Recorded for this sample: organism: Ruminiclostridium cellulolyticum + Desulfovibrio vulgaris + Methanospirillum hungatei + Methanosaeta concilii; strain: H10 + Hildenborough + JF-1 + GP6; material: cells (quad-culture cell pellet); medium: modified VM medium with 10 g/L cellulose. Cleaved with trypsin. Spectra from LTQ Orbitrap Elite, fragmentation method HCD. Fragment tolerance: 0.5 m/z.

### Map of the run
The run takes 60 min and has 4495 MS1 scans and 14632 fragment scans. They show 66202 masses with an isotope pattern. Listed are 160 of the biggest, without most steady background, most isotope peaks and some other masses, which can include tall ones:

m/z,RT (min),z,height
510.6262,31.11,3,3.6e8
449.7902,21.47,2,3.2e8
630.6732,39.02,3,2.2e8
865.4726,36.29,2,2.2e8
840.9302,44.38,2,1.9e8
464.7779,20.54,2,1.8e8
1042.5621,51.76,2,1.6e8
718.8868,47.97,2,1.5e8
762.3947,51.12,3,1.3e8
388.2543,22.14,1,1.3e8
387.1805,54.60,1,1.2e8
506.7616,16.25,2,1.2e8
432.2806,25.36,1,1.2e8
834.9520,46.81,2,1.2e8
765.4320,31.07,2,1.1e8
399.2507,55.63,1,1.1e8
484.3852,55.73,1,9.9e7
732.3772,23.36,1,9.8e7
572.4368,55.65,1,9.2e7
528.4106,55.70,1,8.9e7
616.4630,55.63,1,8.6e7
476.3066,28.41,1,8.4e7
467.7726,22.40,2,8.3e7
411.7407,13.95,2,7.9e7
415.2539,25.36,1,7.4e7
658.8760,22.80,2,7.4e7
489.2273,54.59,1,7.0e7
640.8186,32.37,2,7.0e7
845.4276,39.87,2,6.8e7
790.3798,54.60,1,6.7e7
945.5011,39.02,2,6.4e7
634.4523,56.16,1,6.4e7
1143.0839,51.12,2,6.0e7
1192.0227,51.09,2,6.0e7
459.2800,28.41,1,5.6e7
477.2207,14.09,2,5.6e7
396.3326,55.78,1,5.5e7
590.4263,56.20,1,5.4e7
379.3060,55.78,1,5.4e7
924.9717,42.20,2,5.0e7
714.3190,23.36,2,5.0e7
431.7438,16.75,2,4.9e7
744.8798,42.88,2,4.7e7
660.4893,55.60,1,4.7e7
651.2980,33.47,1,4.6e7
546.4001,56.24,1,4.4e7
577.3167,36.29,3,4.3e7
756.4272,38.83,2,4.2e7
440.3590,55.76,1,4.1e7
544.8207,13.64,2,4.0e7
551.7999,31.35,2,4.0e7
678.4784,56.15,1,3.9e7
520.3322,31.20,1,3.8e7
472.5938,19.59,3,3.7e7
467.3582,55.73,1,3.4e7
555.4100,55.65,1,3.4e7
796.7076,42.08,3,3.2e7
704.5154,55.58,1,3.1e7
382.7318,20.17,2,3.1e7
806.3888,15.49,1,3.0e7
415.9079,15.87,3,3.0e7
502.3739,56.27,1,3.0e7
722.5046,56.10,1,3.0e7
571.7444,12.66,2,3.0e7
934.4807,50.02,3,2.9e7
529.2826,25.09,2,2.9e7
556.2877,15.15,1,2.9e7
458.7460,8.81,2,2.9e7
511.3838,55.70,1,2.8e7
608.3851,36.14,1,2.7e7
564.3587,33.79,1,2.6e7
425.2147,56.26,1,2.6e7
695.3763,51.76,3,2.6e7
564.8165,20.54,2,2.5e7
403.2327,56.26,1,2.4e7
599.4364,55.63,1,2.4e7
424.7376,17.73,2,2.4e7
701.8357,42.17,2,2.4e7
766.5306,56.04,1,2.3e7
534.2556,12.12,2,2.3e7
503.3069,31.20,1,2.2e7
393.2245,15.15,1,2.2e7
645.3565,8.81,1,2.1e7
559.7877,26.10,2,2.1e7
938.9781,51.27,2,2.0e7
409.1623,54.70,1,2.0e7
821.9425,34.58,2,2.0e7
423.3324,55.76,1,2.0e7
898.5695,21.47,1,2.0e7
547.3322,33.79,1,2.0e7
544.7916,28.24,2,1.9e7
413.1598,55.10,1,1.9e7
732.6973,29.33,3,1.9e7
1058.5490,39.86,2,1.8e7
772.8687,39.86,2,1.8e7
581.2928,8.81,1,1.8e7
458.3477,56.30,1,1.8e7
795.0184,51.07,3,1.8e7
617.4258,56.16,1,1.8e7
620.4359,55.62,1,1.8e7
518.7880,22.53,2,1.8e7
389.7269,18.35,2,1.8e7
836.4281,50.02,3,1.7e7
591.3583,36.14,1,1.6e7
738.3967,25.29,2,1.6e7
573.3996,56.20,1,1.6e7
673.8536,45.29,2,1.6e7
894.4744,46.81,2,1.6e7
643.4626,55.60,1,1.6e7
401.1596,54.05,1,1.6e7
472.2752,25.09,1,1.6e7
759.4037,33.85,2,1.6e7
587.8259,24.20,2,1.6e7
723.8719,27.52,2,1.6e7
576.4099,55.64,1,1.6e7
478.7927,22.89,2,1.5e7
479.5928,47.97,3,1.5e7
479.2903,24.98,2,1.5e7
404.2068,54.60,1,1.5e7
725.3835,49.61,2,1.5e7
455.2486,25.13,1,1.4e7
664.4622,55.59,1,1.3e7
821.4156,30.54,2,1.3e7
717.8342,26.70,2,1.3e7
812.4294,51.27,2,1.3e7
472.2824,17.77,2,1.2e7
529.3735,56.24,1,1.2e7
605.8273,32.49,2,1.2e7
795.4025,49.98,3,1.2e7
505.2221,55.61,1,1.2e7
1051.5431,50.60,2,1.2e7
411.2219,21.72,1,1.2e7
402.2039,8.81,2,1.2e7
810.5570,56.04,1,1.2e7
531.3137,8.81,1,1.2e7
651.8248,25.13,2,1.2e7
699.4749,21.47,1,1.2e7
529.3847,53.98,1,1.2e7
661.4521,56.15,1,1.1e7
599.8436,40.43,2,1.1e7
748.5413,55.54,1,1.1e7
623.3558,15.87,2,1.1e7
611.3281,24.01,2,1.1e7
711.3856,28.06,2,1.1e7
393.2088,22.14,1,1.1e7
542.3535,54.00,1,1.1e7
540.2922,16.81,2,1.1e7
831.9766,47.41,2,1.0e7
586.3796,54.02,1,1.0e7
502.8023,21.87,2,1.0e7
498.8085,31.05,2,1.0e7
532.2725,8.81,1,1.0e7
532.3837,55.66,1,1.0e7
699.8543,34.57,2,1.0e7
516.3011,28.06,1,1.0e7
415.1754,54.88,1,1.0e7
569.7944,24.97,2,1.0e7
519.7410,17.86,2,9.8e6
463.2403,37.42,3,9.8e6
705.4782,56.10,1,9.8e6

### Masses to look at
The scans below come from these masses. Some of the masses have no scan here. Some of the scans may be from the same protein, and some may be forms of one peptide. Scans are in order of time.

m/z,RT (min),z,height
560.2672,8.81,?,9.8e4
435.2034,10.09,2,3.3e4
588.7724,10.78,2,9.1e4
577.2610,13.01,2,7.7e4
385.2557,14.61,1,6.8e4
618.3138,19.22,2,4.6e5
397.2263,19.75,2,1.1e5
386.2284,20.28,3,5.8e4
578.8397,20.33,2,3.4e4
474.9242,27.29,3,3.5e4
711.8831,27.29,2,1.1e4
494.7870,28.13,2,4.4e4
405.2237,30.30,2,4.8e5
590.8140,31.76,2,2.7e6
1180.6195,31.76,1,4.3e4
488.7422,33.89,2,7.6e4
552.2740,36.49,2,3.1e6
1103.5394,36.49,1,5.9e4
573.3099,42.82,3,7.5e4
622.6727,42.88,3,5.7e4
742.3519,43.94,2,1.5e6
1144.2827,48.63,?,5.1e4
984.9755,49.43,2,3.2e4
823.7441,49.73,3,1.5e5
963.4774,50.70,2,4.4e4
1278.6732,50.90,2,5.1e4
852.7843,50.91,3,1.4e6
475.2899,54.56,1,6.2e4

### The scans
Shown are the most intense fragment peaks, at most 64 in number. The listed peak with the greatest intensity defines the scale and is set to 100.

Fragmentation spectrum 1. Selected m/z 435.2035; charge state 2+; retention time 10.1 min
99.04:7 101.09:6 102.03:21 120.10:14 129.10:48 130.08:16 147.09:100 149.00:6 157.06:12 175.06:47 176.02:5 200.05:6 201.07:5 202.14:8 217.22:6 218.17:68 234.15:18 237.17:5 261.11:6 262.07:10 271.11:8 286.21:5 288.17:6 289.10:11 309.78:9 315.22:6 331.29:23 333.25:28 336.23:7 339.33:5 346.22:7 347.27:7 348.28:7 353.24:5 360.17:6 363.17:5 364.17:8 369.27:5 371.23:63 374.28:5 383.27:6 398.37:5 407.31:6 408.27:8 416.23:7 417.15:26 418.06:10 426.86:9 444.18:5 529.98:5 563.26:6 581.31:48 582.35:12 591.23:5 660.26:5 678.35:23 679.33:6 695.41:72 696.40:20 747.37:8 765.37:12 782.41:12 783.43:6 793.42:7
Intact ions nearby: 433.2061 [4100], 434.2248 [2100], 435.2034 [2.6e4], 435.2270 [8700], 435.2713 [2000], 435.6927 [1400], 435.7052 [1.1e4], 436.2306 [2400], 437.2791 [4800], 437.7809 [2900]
Assignments: 120.10 -> F immonium; 129.10 -> y1-H2O; 147.09 -> y1 or a2; 157.06 -> b2-H2O; 175.06 -> b2; 218.17 -> y2; 261.11 -> a3; 271.11 -> b3-H2O; 289.10 -> b3; 315.22 -> y3-H2O; 333.25 -> y3; 348.28 -> y6^2+; 416.23 -> y4-H2O; 563.26 -> y5-H2O; 581.31 -> y5; 582.35 -> y5 iso1; 678.35 -> y6-NH3; 679.33 -> y6-NH3 iso1; 695.41 -> y6; 696.40 -> y6 iso1; 765.37 -> y7-NH3; 782.41 -> y7; 783.43 -> y7 iso1
Possible peptides: {"SSNFTDAK": "99%"}
Protein: TPR repeat-containing protein (Ccel_0010, B8I3S1)

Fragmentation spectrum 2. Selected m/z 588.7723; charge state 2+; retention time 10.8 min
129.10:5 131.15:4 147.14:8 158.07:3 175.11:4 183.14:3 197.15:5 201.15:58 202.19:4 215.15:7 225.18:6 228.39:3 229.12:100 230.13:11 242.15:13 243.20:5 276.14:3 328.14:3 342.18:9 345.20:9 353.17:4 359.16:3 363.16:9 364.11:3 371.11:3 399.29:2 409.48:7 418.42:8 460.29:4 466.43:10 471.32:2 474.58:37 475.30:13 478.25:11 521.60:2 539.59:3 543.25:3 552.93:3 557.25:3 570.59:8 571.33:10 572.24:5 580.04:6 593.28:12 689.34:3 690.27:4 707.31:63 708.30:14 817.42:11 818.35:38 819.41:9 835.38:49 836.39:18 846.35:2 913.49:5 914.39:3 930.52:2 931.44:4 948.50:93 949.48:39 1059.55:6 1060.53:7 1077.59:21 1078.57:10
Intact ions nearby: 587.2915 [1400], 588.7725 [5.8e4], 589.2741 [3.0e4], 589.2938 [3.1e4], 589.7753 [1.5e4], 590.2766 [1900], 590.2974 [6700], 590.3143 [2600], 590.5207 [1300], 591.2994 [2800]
Assignments: 129.10 -> y1-H2O; 147.14 -> y1; 201.15 -> a2; 229.12 -> b2; 276.14 -> y2; 342.18 -> b3; 345.20 -> y3-H2O or y6-H2O^2+; 363.16 -> y3; 364.11 -> y3 iso1; 460.29 -> y4-H2O; 474.58 -> y8^2+; 478.25 -> y4; 593.28 -> y5; 689.34 -> y6-H2O; 690.27 -> y6-NH3; 707.31 -> y6; 708.30 -> y6 iso1; 817.42 -> y7-H2O; 818.35 -> y7-NH3; 819.41 -> y7-NH3 iso1; 835.38 -> y7; 836.39 -> y7 iso1; 930.52 -> y8-H2O; 931.44 -> y8-NH3; 948.50 -> y8; 949.48 -> y8 iso1; 1059.55 -> y9-H2O; 1060.53 -> y9-NH3; 1077.59 -> y9; 1078.57 -> y9 iso1
Possible peptides: {"VEIQNDDSEK": "99%"}
Protein: HPrNtr domain-containing protein (Ccel_2245, B8I4T2)

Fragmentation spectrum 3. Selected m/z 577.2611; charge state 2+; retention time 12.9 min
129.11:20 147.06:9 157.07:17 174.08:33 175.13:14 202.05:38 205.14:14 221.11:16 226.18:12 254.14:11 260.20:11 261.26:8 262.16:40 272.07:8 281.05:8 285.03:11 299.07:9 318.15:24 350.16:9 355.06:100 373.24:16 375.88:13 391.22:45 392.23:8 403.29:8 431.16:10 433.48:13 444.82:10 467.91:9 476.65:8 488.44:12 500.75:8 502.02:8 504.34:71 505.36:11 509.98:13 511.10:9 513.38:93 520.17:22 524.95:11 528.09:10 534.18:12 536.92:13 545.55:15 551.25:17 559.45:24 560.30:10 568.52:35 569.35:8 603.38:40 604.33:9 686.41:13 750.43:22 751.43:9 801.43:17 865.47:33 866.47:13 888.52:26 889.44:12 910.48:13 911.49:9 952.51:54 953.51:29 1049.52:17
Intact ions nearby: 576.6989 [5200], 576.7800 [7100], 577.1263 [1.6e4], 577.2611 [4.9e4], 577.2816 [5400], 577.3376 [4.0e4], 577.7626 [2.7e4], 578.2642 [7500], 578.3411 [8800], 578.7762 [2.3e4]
Assignments: 157.07 -> y1-H2O; 174.08 -> a2; 175.13 -> y1; 202.05 -> b2; 262.16 -> y2; 272.07 -> b3-NH3; 373.24 -> y3-H2O; 375.88 -> y6^2+; 391.22 -> y3; 392.23 -> y3 iso1; 433.48 -> y7^2+; 476.65 -> y8^2+; 504.34 -> y4; 505.36 -> y4 iso1; 534.18 -> b5-NH3; 551.25 -> b5; 568.52 -> precursor-H2O^2+; 603.38 -> y5; 604.33 -> y5 iso1; 750.43 -> y6; 751.43 -> y6 iso1; 865.47 -> y7; 866.47 -> y7 iso1; 952.51 -> y8; 953.51 -> y8 iso1
Possible peptides: {"NSSDM[Oxidation]VLESR": "99%"}
Protein: Uncharacterized protein (Ccel_1506, B8I232)

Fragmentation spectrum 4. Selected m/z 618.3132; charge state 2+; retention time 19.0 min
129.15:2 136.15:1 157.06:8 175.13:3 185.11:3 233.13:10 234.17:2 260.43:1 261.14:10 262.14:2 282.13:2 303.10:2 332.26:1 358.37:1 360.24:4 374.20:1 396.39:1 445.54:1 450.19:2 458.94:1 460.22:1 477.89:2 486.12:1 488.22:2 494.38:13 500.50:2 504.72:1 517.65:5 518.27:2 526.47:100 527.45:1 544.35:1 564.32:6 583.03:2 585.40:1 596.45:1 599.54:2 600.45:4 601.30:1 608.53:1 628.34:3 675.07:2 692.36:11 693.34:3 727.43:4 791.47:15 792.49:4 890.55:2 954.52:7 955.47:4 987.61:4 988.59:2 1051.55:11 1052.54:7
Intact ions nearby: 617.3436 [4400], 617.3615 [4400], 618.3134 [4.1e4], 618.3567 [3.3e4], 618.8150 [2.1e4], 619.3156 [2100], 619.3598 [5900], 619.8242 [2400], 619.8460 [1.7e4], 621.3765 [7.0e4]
Assignments: 157.06 -> y1-H2O or a2; 175.13 -> y1; 185.11 -> b2; 303.10 -> y2; 526.47 -> y8^2+; 544.35 -> b5; 564.32 -> y4; 583.03 -> y9^2+; 692.36 -> y5; 693.34 -> y5 iso1; 791.47 -> y6; 792.49 -> y6 iso1; 954.52 -> y7; 955.47 -> y7 iso1; 1051.55 -> y8; 1052.54 -> y8 iso1
Possible peptides: {"ALPYVQNM[Oxidation]QR": "99%"}
Protein: OmpA family protein (DVU_1422, Q72C62, Nitratidesulfovibrio vulgaris)

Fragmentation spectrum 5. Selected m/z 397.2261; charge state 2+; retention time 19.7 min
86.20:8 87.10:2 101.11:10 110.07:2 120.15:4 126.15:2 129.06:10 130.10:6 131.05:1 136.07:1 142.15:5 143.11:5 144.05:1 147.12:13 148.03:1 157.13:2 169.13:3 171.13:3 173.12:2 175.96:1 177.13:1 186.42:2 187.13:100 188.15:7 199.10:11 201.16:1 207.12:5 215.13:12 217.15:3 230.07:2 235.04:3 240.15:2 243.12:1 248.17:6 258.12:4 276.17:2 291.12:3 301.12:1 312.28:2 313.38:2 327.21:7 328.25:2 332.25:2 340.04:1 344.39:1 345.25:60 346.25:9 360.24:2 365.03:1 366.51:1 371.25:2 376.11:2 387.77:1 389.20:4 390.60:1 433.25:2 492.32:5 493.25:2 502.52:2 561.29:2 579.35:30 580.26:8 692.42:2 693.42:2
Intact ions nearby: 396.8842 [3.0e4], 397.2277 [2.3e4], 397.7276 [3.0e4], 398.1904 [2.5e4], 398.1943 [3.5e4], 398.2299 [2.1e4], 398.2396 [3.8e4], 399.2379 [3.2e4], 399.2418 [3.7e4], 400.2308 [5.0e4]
Assignments: 86.20 -> L/I immonium; 120.15 -> F immonium; 129.06 -> y1-H2O; 147.12 -> y1; 187.13 -> a2; 215.13 -> b2; 230.07 -> y2-H2O; 248.17 -> y2; 327.21 -> y3-H2O; 345.25 -> y3; 492.32 -> y4; 493.25 -> y4 iso1; 579.35 -> y5; 580.26 -> y5 iso1; 692.42 -> y6
Possible peptides: {"TISFPTK": "98%"}
Protein: cellulase (Ccel_1241, B8I0M2)

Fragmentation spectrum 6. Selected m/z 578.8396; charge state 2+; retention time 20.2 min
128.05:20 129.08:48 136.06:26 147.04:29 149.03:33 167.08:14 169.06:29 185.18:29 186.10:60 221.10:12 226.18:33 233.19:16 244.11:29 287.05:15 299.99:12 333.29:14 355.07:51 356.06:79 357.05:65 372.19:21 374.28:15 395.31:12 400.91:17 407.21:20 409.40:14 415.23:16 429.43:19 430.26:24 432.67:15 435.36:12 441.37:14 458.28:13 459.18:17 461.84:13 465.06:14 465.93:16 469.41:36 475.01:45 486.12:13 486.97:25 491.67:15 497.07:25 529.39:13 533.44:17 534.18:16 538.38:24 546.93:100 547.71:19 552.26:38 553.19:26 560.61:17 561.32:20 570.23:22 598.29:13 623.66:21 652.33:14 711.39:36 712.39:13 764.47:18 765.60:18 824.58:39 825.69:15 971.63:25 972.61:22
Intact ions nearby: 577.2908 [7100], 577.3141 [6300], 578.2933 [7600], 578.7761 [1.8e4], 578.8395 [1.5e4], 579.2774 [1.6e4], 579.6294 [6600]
Assignments: 129.08 -> y1-H2O; 147.04 -> y1; 169.06 -> b2-NH3; 186.10 -> b2; 226.18 -> y2-H2O; 244.11 -> y2; 333.29 -> b3; 356.06 -> y6^2+; 372.19 -> y3; 469.41 -> y4; 598.29 -> y5; 711.39 -> y6; 712.39 -> y6 iso1; 824.58 -> y7; 825.69 -> y7 iso1; 971.63 -> y8
Possible peptides: {"GQFLIEPKPK": "99%"}
Protein: Xylose isomerase (xylA, B8I1T2)

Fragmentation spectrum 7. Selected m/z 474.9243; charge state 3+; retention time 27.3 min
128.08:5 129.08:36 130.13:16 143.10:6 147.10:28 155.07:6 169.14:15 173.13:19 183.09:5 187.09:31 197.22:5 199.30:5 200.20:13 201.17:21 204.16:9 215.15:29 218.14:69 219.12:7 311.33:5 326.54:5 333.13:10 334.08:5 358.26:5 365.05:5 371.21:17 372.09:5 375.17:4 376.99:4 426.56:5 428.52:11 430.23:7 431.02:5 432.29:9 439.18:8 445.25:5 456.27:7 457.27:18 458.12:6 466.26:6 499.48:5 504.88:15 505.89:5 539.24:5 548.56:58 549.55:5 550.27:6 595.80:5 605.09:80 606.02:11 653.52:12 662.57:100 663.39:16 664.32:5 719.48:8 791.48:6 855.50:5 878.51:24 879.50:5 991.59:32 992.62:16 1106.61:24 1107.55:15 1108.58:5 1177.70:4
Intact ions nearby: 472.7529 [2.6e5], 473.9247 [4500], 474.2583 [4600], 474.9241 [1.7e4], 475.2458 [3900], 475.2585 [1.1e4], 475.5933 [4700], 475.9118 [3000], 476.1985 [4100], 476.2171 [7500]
Assignments: 129.08 -> y1-H2O; 147.10 -> y1; 187.09 -> a2; 197.22 -> b2-H2O; 200.20 -> y2-H2O; 201.17 -> y2-NH3; 215.15 -> b2; 218.14 -> y2; 333.13 -> y3; 358.26 -> b7^2+; 432.29 -> y4; 504.88 -> y9^2+; 548.56 -> y10^2+; 605.09 -> y11^2+; 653.52 -> y12-H2O^2+; 662.57 -> y12^2+; 878.51 -> b8; 879.50 -> b8 iso1; 991.59 -> b9; 992.62 -> b9 iso1
Possible peptides: {"VDLSSGRYIVDAK": "99%"}
Protein: HPrNtr domain-containing protein (Ccel_2245, B8I4T2)

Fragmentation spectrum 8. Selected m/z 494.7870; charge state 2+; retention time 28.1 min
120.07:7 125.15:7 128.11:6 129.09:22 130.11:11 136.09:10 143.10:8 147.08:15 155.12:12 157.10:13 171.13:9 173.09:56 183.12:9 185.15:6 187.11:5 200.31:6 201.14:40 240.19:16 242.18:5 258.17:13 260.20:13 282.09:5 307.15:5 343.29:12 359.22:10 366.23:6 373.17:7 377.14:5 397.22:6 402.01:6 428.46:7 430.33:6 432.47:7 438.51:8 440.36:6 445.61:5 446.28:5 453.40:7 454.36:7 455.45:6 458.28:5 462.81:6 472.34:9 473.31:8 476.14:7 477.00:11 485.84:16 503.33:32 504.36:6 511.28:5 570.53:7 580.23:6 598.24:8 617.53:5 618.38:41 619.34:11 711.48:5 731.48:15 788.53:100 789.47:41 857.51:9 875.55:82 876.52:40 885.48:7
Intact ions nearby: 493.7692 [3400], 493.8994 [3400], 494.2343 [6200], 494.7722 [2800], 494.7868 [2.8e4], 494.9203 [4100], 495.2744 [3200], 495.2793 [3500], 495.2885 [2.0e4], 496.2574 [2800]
Assignments: 129.09 -> y1-H2O; 147.08 -> y1; 173.09 -> a2; 183.12 -> b2-H2O; 201.14 -> b2; 240.19 -> b3-H2O; 242.18 -> y2-H2O; 258.17 -> b3; 260.20 -> y2; 343.29 -> a4; 359.22 -> y3; 366.23 -> y7^2+; 438.51 -> y9^2+; 446.28 -> y4; 458.28 -> a5; 485.84 -> precursor-H2O^2+; 503.33 -> y5; 504.36 -> y5 iso1; 618.38 -> y6; 619.34 -> y6 iso1; 711.48 -> b8-H2O; 731.48 -> y7; 788.53 -> y8; 789.47 -> y8 iso1; 857.51 -> y9-H2O; 875.55 -> y9; 876.52 -> y9 iso1
Possible peptides: {"LSGLDGSVLK": "99%"}
Protein: Beta-xylanase (Ccel_0153, B8I4I7)

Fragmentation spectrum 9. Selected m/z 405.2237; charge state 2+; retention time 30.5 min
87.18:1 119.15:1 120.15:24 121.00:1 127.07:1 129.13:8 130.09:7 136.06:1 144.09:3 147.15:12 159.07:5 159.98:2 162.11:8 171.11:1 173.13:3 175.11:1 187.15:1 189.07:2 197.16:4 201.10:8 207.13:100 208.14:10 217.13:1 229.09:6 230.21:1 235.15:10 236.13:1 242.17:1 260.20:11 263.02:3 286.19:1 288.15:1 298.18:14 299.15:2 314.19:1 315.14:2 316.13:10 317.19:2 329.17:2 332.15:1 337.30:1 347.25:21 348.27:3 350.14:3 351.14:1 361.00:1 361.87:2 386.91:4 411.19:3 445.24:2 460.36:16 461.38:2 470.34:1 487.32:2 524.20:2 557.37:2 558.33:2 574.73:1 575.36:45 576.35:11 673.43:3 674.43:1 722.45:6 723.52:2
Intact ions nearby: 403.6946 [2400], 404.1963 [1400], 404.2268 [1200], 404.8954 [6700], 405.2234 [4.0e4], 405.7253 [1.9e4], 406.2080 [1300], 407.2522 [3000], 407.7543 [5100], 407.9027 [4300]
Assignments: 120.15 -> F immonium; 129.13 -> y1-H2O; 147.15 -> y1; 207.13 -> a2; 235.15 -> b2; 260.20 -> y2; 347.25 -> y3; 350.14 -> b3; 351.14 -> b3 iso1; 460.36 -> y4; 461.38 -> y4 iso1; 557.37 -> y5-H2O; 558.33 -> y5-NH3; 575.36 -> y5; 576.35 -> y5 iso1; 722.45 -> y6; 723.52 -> y6 iso1
Possible peptides: {"SFDISLK": "99%"}
Protein: HPrNtr domain-containing protein (Ccel_2245, B8I4T2)

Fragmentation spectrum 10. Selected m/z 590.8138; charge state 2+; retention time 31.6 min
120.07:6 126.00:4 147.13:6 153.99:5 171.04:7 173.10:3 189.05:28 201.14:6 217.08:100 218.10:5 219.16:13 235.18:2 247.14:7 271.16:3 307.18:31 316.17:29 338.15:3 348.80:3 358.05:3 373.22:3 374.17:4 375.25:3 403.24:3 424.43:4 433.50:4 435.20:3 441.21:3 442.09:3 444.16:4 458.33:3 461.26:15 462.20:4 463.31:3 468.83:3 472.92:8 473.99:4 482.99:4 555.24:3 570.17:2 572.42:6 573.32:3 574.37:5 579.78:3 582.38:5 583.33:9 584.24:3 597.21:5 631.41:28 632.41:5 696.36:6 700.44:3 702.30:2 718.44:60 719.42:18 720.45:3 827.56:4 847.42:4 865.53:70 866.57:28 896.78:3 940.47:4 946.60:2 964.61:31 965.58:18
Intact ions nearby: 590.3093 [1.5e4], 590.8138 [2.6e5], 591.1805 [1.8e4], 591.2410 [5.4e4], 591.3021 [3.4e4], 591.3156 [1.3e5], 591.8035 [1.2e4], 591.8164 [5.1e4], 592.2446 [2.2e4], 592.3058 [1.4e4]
Assignments: 120.07 -> F immonium; 147.13 -> y1; 189.05 -> a2; 217.08 -> b2; 307.18 -> y6-H2O^2+; 316.17 -> b3; 374.17 -> y3; 435.20 -> a4; 461.26 -> y4; 462.20 -> y4 iso1; 574.37 -> y5; 631.41 -> y6; 632.41 -> y6 iso1; 700.44 -> y7-H2O; 702.30 -> b7-H2O; 718.44 -> y7; 719.42 -> y7 iso1; 847.42 -> y8-H2O; 865.53 -> y8; 866.57 -> y8 iso1; 946.60 -> y9-H2O; 964.61 -> y9; 965.58 -> y9 iso1
Possible peptides: {"SEVFSGISNIK": "99%"}
Protein: Xylose isomerase (xylA, B8I1T2)

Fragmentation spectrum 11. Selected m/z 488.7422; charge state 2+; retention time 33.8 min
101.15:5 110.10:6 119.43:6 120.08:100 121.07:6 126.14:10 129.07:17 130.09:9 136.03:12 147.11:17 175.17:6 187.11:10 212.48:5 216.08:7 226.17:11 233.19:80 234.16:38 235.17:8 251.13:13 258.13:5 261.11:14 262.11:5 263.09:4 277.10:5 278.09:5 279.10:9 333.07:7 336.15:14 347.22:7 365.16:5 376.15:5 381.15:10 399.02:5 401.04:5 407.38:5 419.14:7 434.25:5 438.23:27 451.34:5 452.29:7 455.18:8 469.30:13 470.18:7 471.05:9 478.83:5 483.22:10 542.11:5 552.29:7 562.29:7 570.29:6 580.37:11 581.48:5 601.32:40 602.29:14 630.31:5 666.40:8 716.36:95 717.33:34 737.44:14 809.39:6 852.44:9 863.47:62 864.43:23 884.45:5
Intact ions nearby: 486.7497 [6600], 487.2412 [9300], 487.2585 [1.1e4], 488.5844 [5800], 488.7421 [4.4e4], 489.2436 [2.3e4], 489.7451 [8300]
Assignments: 120.08 -> F immonium; 129.07 -> y1-H2O; 136.03 -> Y immonium; 147.11 -> y1; 216.08 -> y2-H2O; 233.19 -> a2; 234.16 -> y2; 261.11 -> b2; 376.15 -> b3; 381.15 -> y3; 438.23 -> y4; 601.32 -> y5; 602.29 -> y5 iso1; 716.36 -> y6; 717.33 -> y6 iso1; 863.47 -> y7; 864.43 -> y7 iso1
Possible peptides: {"LFDYGFSK": "99%"}
Protein: serine-type D-Ala-D-Ala carboxypeptidase (Ccel_0520, B8I6L0)

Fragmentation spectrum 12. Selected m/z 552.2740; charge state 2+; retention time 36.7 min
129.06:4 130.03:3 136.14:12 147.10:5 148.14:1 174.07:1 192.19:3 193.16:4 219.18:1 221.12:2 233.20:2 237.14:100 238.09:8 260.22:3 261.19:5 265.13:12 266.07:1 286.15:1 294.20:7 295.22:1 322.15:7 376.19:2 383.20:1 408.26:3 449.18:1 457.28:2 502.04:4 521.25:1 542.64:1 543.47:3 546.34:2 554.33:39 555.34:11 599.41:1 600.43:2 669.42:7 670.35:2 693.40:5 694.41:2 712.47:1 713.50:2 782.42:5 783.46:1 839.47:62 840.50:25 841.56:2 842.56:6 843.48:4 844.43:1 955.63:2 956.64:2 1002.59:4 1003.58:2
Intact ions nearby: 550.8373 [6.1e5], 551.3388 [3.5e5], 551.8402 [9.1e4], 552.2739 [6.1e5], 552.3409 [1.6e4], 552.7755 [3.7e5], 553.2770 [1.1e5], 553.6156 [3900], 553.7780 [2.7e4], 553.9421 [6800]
Assignments: 129.06 -> y1-H2O; 136.14 -> Y immonium; 147.10 -> y1; 237.14 -> a2; 265.13 -> b2; 322.15 -> b3; 457.28 -> y3; 543.47 -> precursor-H2O^2+; 554.33 -> y4; 555.34 -> y4 iso1; 669.42 -> y5; 670.35 -> y5 iso1; 839.47 -> y7; 840.50 -> y7 iso1; 1002.59 -> y8; 1003.58 -> y8 iso1
Possible peptides: {"TYGLDPYFK": "99%"}
Protein: Xylose isomerase (xylA, B8I1T2)

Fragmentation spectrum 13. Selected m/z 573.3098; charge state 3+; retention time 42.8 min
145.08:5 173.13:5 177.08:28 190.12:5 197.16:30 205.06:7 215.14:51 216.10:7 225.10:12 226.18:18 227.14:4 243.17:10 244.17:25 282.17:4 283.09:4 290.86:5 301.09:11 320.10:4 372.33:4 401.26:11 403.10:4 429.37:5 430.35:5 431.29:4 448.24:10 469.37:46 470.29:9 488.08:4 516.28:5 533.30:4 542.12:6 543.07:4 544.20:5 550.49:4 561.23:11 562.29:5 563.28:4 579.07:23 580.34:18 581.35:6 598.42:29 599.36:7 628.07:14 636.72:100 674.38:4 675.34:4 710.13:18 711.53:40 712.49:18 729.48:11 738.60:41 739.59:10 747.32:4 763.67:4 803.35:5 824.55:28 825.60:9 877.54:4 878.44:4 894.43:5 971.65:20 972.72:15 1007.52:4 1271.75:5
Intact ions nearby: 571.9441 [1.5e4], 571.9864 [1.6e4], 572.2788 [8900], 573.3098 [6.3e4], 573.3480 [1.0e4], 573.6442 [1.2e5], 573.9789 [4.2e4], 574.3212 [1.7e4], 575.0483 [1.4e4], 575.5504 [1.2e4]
Relative to scan 6, the neutral mass is about 561.24 Da heavier. Shared peaks include scan 6's y2, y3, y4, y5, y6, y7 and y8. Shifted by that mass, divided by the ion's charge: scan 6's b2 to 747.32 (b7 here), b3 to 894.43 (b8 here), y6^2+ to 636.72 (y11^2+ here).
Assignments: 215.14 -> a2; 225.10 -> b2-H2O; 226.18 -> y2-H2O or b2-NH3; 243.17 -> b2; 244.17 -> y2; 282.17 -> b3-H2O; 372.33 -> y3; 469.37 -> y4; 470.29 -> y4 iso1; 544.20 -> b5-H2O; 550.49 -> y9^2+; 561.23 -> b10^2+; 579.07 -> y10^2+; 580.34 -> y5-H2O; 598.42 -> y5; 599.36 -> y5 iso1; 636.72 -> y11^2+; 710.13 -> y12^2+; 711.53 -> y6; 712.49 -> y6 iso1; 738.60 -> y13^2+; 747.32 -> b7; 824.55 -> y7; 825.60 -> y7 iso1; 894.43 -> b8; 971.65 -> y8; 972.72 -> y8 iso1; 1007.52 -> b9; 1271.75 -> y11
Possible peptides: {"EIGFDGQFLIEPKPK": "99%"}
Protein: Xylose isomerase (xylA, B8I1T2)

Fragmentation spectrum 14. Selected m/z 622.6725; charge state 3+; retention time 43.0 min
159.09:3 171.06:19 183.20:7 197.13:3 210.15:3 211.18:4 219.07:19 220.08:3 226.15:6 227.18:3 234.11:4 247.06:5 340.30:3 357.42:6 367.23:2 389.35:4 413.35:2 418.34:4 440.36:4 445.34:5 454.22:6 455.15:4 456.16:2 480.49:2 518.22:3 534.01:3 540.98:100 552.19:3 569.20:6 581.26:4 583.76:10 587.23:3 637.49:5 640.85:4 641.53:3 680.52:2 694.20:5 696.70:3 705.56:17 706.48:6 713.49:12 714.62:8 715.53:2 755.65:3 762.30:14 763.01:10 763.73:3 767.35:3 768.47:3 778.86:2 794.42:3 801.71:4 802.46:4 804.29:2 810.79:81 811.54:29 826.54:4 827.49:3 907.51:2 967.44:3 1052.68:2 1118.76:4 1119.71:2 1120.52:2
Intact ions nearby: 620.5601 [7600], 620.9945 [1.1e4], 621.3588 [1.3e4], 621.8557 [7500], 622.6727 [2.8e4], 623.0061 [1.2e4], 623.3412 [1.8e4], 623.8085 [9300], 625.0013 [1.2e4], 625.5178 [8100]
Assignments: 219.07 -> a2; 234.11 -> y2; 247.06 -> b2; 418.34 -> y4; 540.98 -> y15^3+; 583.76 -> y11^2+; 640.85 -> y12^2+; 705.56 -> y13^2+; 713.49 -> y7; 762.30 -> y14^2+; 810.79 -> y15^2+; 826.54 -> y8; 827.49 -> y8 iso1
Possible peptides: {"DMPLEDNPKLPVVALSK": "99%"}
Protein: Porphobilinogen deaminase (hemC, B8I0Q8)

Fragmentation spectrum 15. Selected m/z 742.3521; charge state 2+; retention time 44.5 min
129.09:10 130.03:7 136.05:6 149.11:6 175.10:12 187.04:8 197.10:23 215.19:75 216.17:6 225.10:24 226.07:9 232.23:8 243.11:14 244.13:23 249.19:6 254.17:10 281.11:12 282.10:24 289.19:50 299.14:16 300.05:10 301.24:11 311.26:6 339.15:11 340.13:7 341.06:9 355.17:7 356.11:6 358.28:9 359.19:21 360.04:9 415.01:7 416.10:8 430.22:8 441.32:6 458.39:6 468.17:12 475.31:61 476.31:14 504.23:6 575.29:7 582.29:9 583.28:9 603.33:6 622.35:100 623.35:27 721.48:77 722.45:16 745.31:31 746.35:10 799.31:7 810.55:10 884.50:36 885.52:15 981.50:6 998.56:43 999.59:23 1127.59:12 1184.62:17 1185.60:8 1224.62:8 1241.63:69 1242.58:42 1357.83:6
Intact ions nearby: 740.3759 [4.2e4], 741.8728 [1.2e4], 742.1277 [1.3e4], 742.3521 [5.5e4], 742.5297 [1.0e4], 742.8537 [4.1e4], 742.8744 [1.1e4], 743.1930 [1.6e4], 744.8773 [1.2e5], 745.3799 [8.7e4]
Assignments: 136.05 -> Y immonium; 175.10 -> y1; 215.19 -> a2; 225.10 -> b2-H2O; 232.23 -> y2; 243.11 -> b2; 282.10 -> b3-H2O; 289.19 -> y3; 339.15 -> b4-H2O; 468.17 -> b5-H2O; 475.31 -> y4; 476.31 -> y4 iso1; 582.29 -> b6-H2O; 583.28 -> b6-NH3; 622.35 -> y5; 623.35 -> y5 iso1; 721.48 -> y6; 722.45 -> y6 iso1; 745.31 -> b7-H2O; 884.50 -> y7; 885.52 -> y7 iso1; 998.56 -> y8; 999.59 -> y8 iso1; 1127.59 -> y9; 1184.62 -> y10; 1185.60 -> y10 iso1; 1241.63 -> y11; 1242.58 -> y11 iso1
Possible peptides: {"ELGGENYVFWGGR": "99%"}
Protein: Xylose isomerase (xylA, B8I1T2)

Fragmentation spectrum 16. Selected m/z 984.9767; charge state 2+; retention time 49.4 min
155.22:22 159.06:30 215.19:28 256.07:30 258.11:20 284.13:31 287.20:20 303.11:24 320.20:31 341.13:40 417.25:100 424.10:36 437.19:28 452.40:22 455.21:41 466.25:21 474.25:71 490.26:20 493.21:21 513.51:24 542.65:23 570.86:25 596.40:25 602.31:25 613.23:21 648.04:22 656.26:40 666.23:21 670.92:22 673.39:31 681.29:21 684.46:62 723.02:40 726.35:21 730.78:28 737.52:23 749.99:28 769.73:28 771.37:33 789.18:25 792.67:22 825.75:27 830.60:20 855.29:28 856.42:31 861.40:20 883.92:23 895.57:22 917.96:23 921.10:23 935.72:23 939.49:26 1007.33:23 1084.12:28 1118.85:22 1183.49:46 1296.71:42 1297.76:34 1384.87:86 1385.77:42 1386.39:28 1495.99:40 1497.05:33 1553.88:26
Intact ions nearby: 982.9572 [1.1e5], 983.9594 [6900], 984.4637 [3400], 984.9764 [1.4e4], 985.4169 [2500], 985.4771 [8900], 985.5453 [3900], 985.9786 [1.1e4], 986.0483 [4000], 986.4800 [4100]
Assignments: 159.06 -> W immonium; 320.20 -> y2; 417.25 -> y3; 466.25 -> b5; 474.25 -> y4; 596.40 -> b6-NH3; 602.31 -> y5; 613.23 -> b6; 673.39 -> y6; 684.46 -> b7; 1296.71 -> b13; 1297.76 -> b13 iso1
Possible peptides: {"GGLHTFAPSSEVIAQGPWD": "99%"}
Protein: OmpA family protein (DVU_1422, Q72C62, Nitratidesulfovibrio vulgaris)

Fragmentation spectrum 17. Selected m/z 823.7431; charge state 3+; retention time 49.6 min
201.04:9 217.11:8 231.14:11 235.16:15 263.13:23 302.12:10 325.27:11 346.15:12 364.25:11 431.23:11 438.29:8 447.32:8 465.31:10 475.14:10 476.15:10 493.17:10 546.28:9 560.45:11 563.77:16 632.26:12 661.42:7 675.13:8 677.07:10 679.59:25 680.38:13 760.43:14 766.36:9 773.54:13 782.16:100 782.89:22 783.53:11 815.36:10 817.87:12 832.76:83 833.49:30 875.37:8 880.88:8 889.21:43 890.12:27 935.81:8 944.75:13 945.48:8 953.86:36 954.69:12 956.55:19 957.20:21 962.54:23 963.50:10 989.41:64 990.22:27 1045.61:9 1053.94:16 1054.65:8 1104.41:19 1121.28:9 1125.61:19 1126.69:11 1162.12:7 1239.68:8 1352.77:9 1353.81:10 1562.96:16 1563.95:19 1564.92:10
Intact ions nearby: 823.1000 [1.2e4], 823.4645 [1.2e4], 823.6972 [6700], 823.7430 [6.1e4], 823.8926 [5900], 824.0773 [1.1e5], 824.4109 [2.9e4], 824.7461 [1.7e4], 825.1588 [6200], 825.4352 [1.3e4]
Assignments: 235.16 -> a2; 263.13 -> b2; 346.15 -> b3-H2O; 364.25 -> b3; 438.29 -> y8^2+; 475.14 -> b4-H2O; 493.17 -> b4; 546.28 -> b5-H2O; 560.45 -> y5; 661.42 -> y6; 677.07 -> y12^2+; 760.43 -> y7; 782.16 -> y14^2+; 817.87 -> precursor-H2O^3+; 832.76 -> y15^2+; 875.37 -> y8; 889.21 -> y16^2+; 945.48 -> y9-NH3; 953.86 -> y17^2+; 962.54 -> y9; 963.50 -> y9 iso1; 989.41 -> y18^2+; 1053.94 -> y19^2+; 1104.41 -> y20^2+; 1125.61 -> y10; 1126.69 -> y10 iso1; 1352.77 -> y12; 1562.96 -> y14; 1563.95 -> y14 iso1
Possible peptides: {"FDTEAEITPINLYSDVTNGNKK": "99%"}
Protein: Flagellar hook protein FlgE (Ccel_2042, B8I3P5)

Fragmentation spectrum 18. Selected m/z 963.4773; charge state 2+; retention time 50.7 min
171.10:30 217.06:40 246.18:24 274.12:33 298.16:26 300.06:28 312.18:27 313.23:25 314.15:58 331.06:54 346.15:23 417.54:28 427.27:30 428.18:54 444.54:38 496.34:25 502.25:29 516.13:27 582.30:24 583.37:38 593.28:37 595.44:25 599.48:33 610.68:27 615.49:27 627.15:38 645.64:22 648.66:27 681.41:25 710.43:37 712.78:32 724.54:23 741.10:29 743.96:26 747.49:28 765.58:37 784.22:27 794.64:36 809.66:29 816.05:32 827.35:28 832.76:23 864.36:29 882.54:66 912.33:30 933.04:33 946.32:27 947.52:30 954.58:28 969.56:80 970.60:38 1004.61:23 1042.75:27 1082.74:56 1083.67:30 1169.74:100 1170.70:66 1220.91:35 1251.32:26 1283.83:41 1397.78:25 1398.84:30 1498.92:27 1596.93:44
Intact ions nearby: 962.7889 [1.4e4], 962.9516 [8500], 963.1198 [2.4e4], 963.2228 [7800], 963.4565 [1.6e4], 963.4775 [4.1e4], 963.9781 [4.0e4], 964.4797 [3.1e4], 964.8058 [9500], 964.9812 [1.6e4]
Assignments: 217.06 -> b2; 246.18 -> y2; 314.15 -> b3-NH3; 331.06 -> b3; 428.18 -> b4; 710.43 -> y6; 741.10 -> y14-H2O^2+; 827.35 -> b8-NH3; 882.54 -> y8; 954.58 -> precursor-H2O^2+; 969.56 -> y9; 970.60 -> y9 iso1; 1082.74 -> y10; 1083.67 -> y10 iso1; 1169.74 -> y11; 1170.70 -> y11 iso1; 1397.78 -> y13; 1498.92 -> y14
Possible peptides: {"TDNPTDLSISGDGFFIVK": "99%"}
Protein: Flagellar hook protein FlgE (Ccel_2042, B8I3P5)

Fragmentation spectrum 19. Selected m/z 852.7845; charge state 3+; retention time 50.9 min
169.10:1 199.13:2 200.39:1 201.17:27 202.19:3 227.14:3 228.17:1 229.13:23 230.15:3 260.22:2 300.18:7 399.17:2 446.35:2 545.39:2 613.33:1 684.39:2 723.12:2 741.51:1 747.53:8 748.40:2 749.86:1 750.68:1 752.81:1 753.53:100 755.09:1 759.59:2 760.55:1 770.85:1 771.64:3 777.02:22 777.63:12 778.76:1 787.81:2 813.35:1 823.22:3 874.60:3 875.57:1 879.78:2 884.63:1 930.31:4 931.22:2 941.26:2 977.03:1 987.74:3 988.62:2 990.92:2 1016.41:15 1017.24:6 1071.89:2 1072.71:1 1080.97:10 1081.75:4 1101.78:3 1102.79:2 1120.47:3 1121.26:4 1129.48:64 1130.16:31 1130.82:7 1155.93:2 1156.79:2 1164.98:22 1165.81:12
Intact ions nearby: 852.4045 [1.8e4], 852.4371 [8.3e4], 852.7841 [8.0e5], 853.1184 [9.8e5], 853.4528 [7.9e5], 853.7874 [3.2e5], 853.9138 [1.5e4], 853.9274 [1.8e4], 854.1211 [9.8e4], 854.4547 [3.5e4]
Assignments: 201.17 -> a2; 229.13 -> b2; 300.18 -> b3; 446.35 -> y4; 753.53 -> y21^3+; 759.59 -> y7; 760.55 -> y7 iso1; 823.22 -> y15^2+; 874.60 -> y8; 875.57 -> y8 iso1; 879.78 -> y16^2+; 930.31 -> y17^2+; 1016.41 -> y19^2+; 1080.97 -> y20^2+; 1101.78 -> y10; 1102.79 -> y10 iso1; 1129.48 -> y21^2+; 1164.98 -> y22^2+
Possible peptides: {"DIAPEGDTLAETNKNLDTIVSVIK": "99%"}
Protein: Xylose isomerase (xylA, B8I1T2)

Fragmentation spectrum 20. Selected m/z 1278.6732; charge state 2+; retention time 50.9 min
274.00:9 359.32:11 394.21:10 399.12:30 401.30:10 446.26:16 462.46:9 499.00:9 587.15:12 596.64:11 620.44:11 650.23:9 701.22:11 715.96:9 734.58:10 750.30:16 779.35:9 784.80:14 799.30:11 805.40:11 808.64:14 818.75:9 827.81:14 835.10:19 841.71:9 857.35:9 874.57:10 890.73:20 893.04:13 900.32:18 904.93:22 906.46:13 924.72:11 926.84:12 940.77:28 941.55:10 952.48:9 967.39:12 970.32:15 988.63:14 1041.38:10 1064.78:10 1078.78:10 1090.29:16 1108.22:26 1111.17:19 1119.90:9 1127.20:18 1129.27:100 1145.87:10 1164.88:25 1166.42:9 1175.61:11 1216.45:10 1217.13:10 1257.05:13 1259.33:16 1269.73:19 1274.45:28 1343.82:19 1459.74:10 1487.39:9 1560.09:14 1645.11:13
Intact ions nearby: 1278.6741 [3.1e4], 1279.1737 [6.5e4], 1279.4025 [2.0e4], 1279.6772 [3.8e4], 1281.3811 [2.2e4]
Same neutral mass as scan 19, in a different charge state and at about the same time. Recurring here: scan 19's y4, y8, y21^2+ and y22^2+.
Assignments: 359.32 -> y3; 446.26 -> y4; 799.30 -> b8; 874.57 -> y8; 1129.27 -> y21^2+; 1164.88 -> y22^2+; 1269.73 -> precursor-H2O^2+; 1343.82 -> y12; 1645.11 -> y15
Possible peptides: {"DIAPEGDTLAETNKNLDTIVSVIK": "90%"}
Protein: Xylose isomerase (xylA, B8I1T2)

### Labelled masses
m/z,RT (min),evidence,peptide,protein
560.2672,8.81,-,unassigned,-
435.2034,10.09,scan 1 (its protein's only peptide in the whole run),SSNFTDAK,TPR repeat-containing protein (B8I3S1) (rests on one peptide)
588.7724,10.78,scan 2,VEIQNDDSEK,HPrNtr domain-containing protein (B8I4T2)
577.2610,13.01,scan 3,NSSDM[Oxidation]VLESR,Uncharacterized protein (B8I232)
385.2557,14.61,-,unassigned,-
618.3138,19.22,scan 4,ALPYVQNM[Oxidation]QR,OmpA family protein (Q72C62)
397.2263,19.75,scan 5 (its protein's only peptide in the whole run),TISFPTK,cellulase (B8I0M2) (rests on one peptide)
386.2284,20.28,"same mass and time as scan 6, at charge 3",GQFLIEPKPK,xylA
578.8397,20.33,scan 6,GQFLIEPKPK,xylA
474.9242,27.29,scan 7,VDLSSGRYIVDAK,HPrNtr domain-containing protein (B8I4T2)
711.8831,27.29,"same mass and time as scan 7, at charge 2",VDLSSGRYIVDAK,HPrNtr domain-containing protein (B8I4T2)
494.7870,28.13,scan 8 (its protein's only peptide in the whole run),LSGLDGSVLK,Beta-xylanase (B8I4I7) (rests on one peptide)
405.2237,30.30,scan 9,SFDISLK,HPrNtr domain-containing protein (B8I4T2)
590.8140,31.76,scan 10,SEVFSGISNIK,xylA
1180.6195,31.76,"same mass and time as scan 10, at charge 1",SEVFSGISNIK,xylA
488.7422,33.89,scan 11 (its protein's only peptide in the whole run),LFDYGFSK,serine-type D-Ala-D-Ala carboxypeptidase (B8I6L0) (rests on one peptide)
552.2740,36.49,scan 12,TYGLDPYFK,xylA
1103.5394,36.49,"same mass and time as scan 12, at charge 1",TYGLDPYFK,xylA
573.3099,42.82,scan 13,EIGFDGQFLIEPKPK,xylA
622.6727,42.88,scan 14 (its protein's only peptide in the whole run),DMPLEDNPKLPVVALSK,hemC (rests on one peptide)
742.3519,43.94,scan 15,ELGGENYVFWGGR,xylA
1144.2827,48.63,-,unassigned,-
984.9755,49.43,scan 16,GGLHTFAPSSEVIAQGPWD,OmpA family protein (Q72C62)
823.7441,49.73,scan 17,FDTEAEITPINLYSDVTNGNKK,Flagellar hook protein FlgE (B8I3P5)
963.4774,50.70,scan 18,TDNPTDLSISGDGFFIVK,Flagellar hook protein FlgE (B8I3P5)
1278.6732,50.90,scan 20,DIAPEGDTLAETNKNLDTIVSVIK,xylA
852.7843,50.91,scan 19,DIAPEGDTLAETNKNLDTIVSVIK,xylA
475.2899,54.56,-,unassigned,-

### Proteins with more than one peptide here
- Scans 2, 7 and 9: 3 peptides of HPrNtr domain-containing protein (Ccel_2245, B8I4T2). These scans cover residues 3-9, 28-40 and 56-65 of its 75 residues.
- Scans 4 and 16: 2 peptides of OmpA family protein (DVU_1422, Q72C62, Nitratidesulfovibrio vulgaris). These scans cover residues 93-111 and 142-151 of its 357 residues.
- Scans 6, 10, 12, 13, 15, 19 and 20: 6 peptides of Xylose isomerase (xylA, B8I1T2). These scans cover residues 2-12, 104-127, 179-191, 222-236 and 256-264 of its 439 residues.
- Scans 17 and 18: 2 peptides of Flagellar hook protein FlgE (Ccel_2042, B8I3P5). These scans cover residues 90-107 and 154-175 of its 454 residues.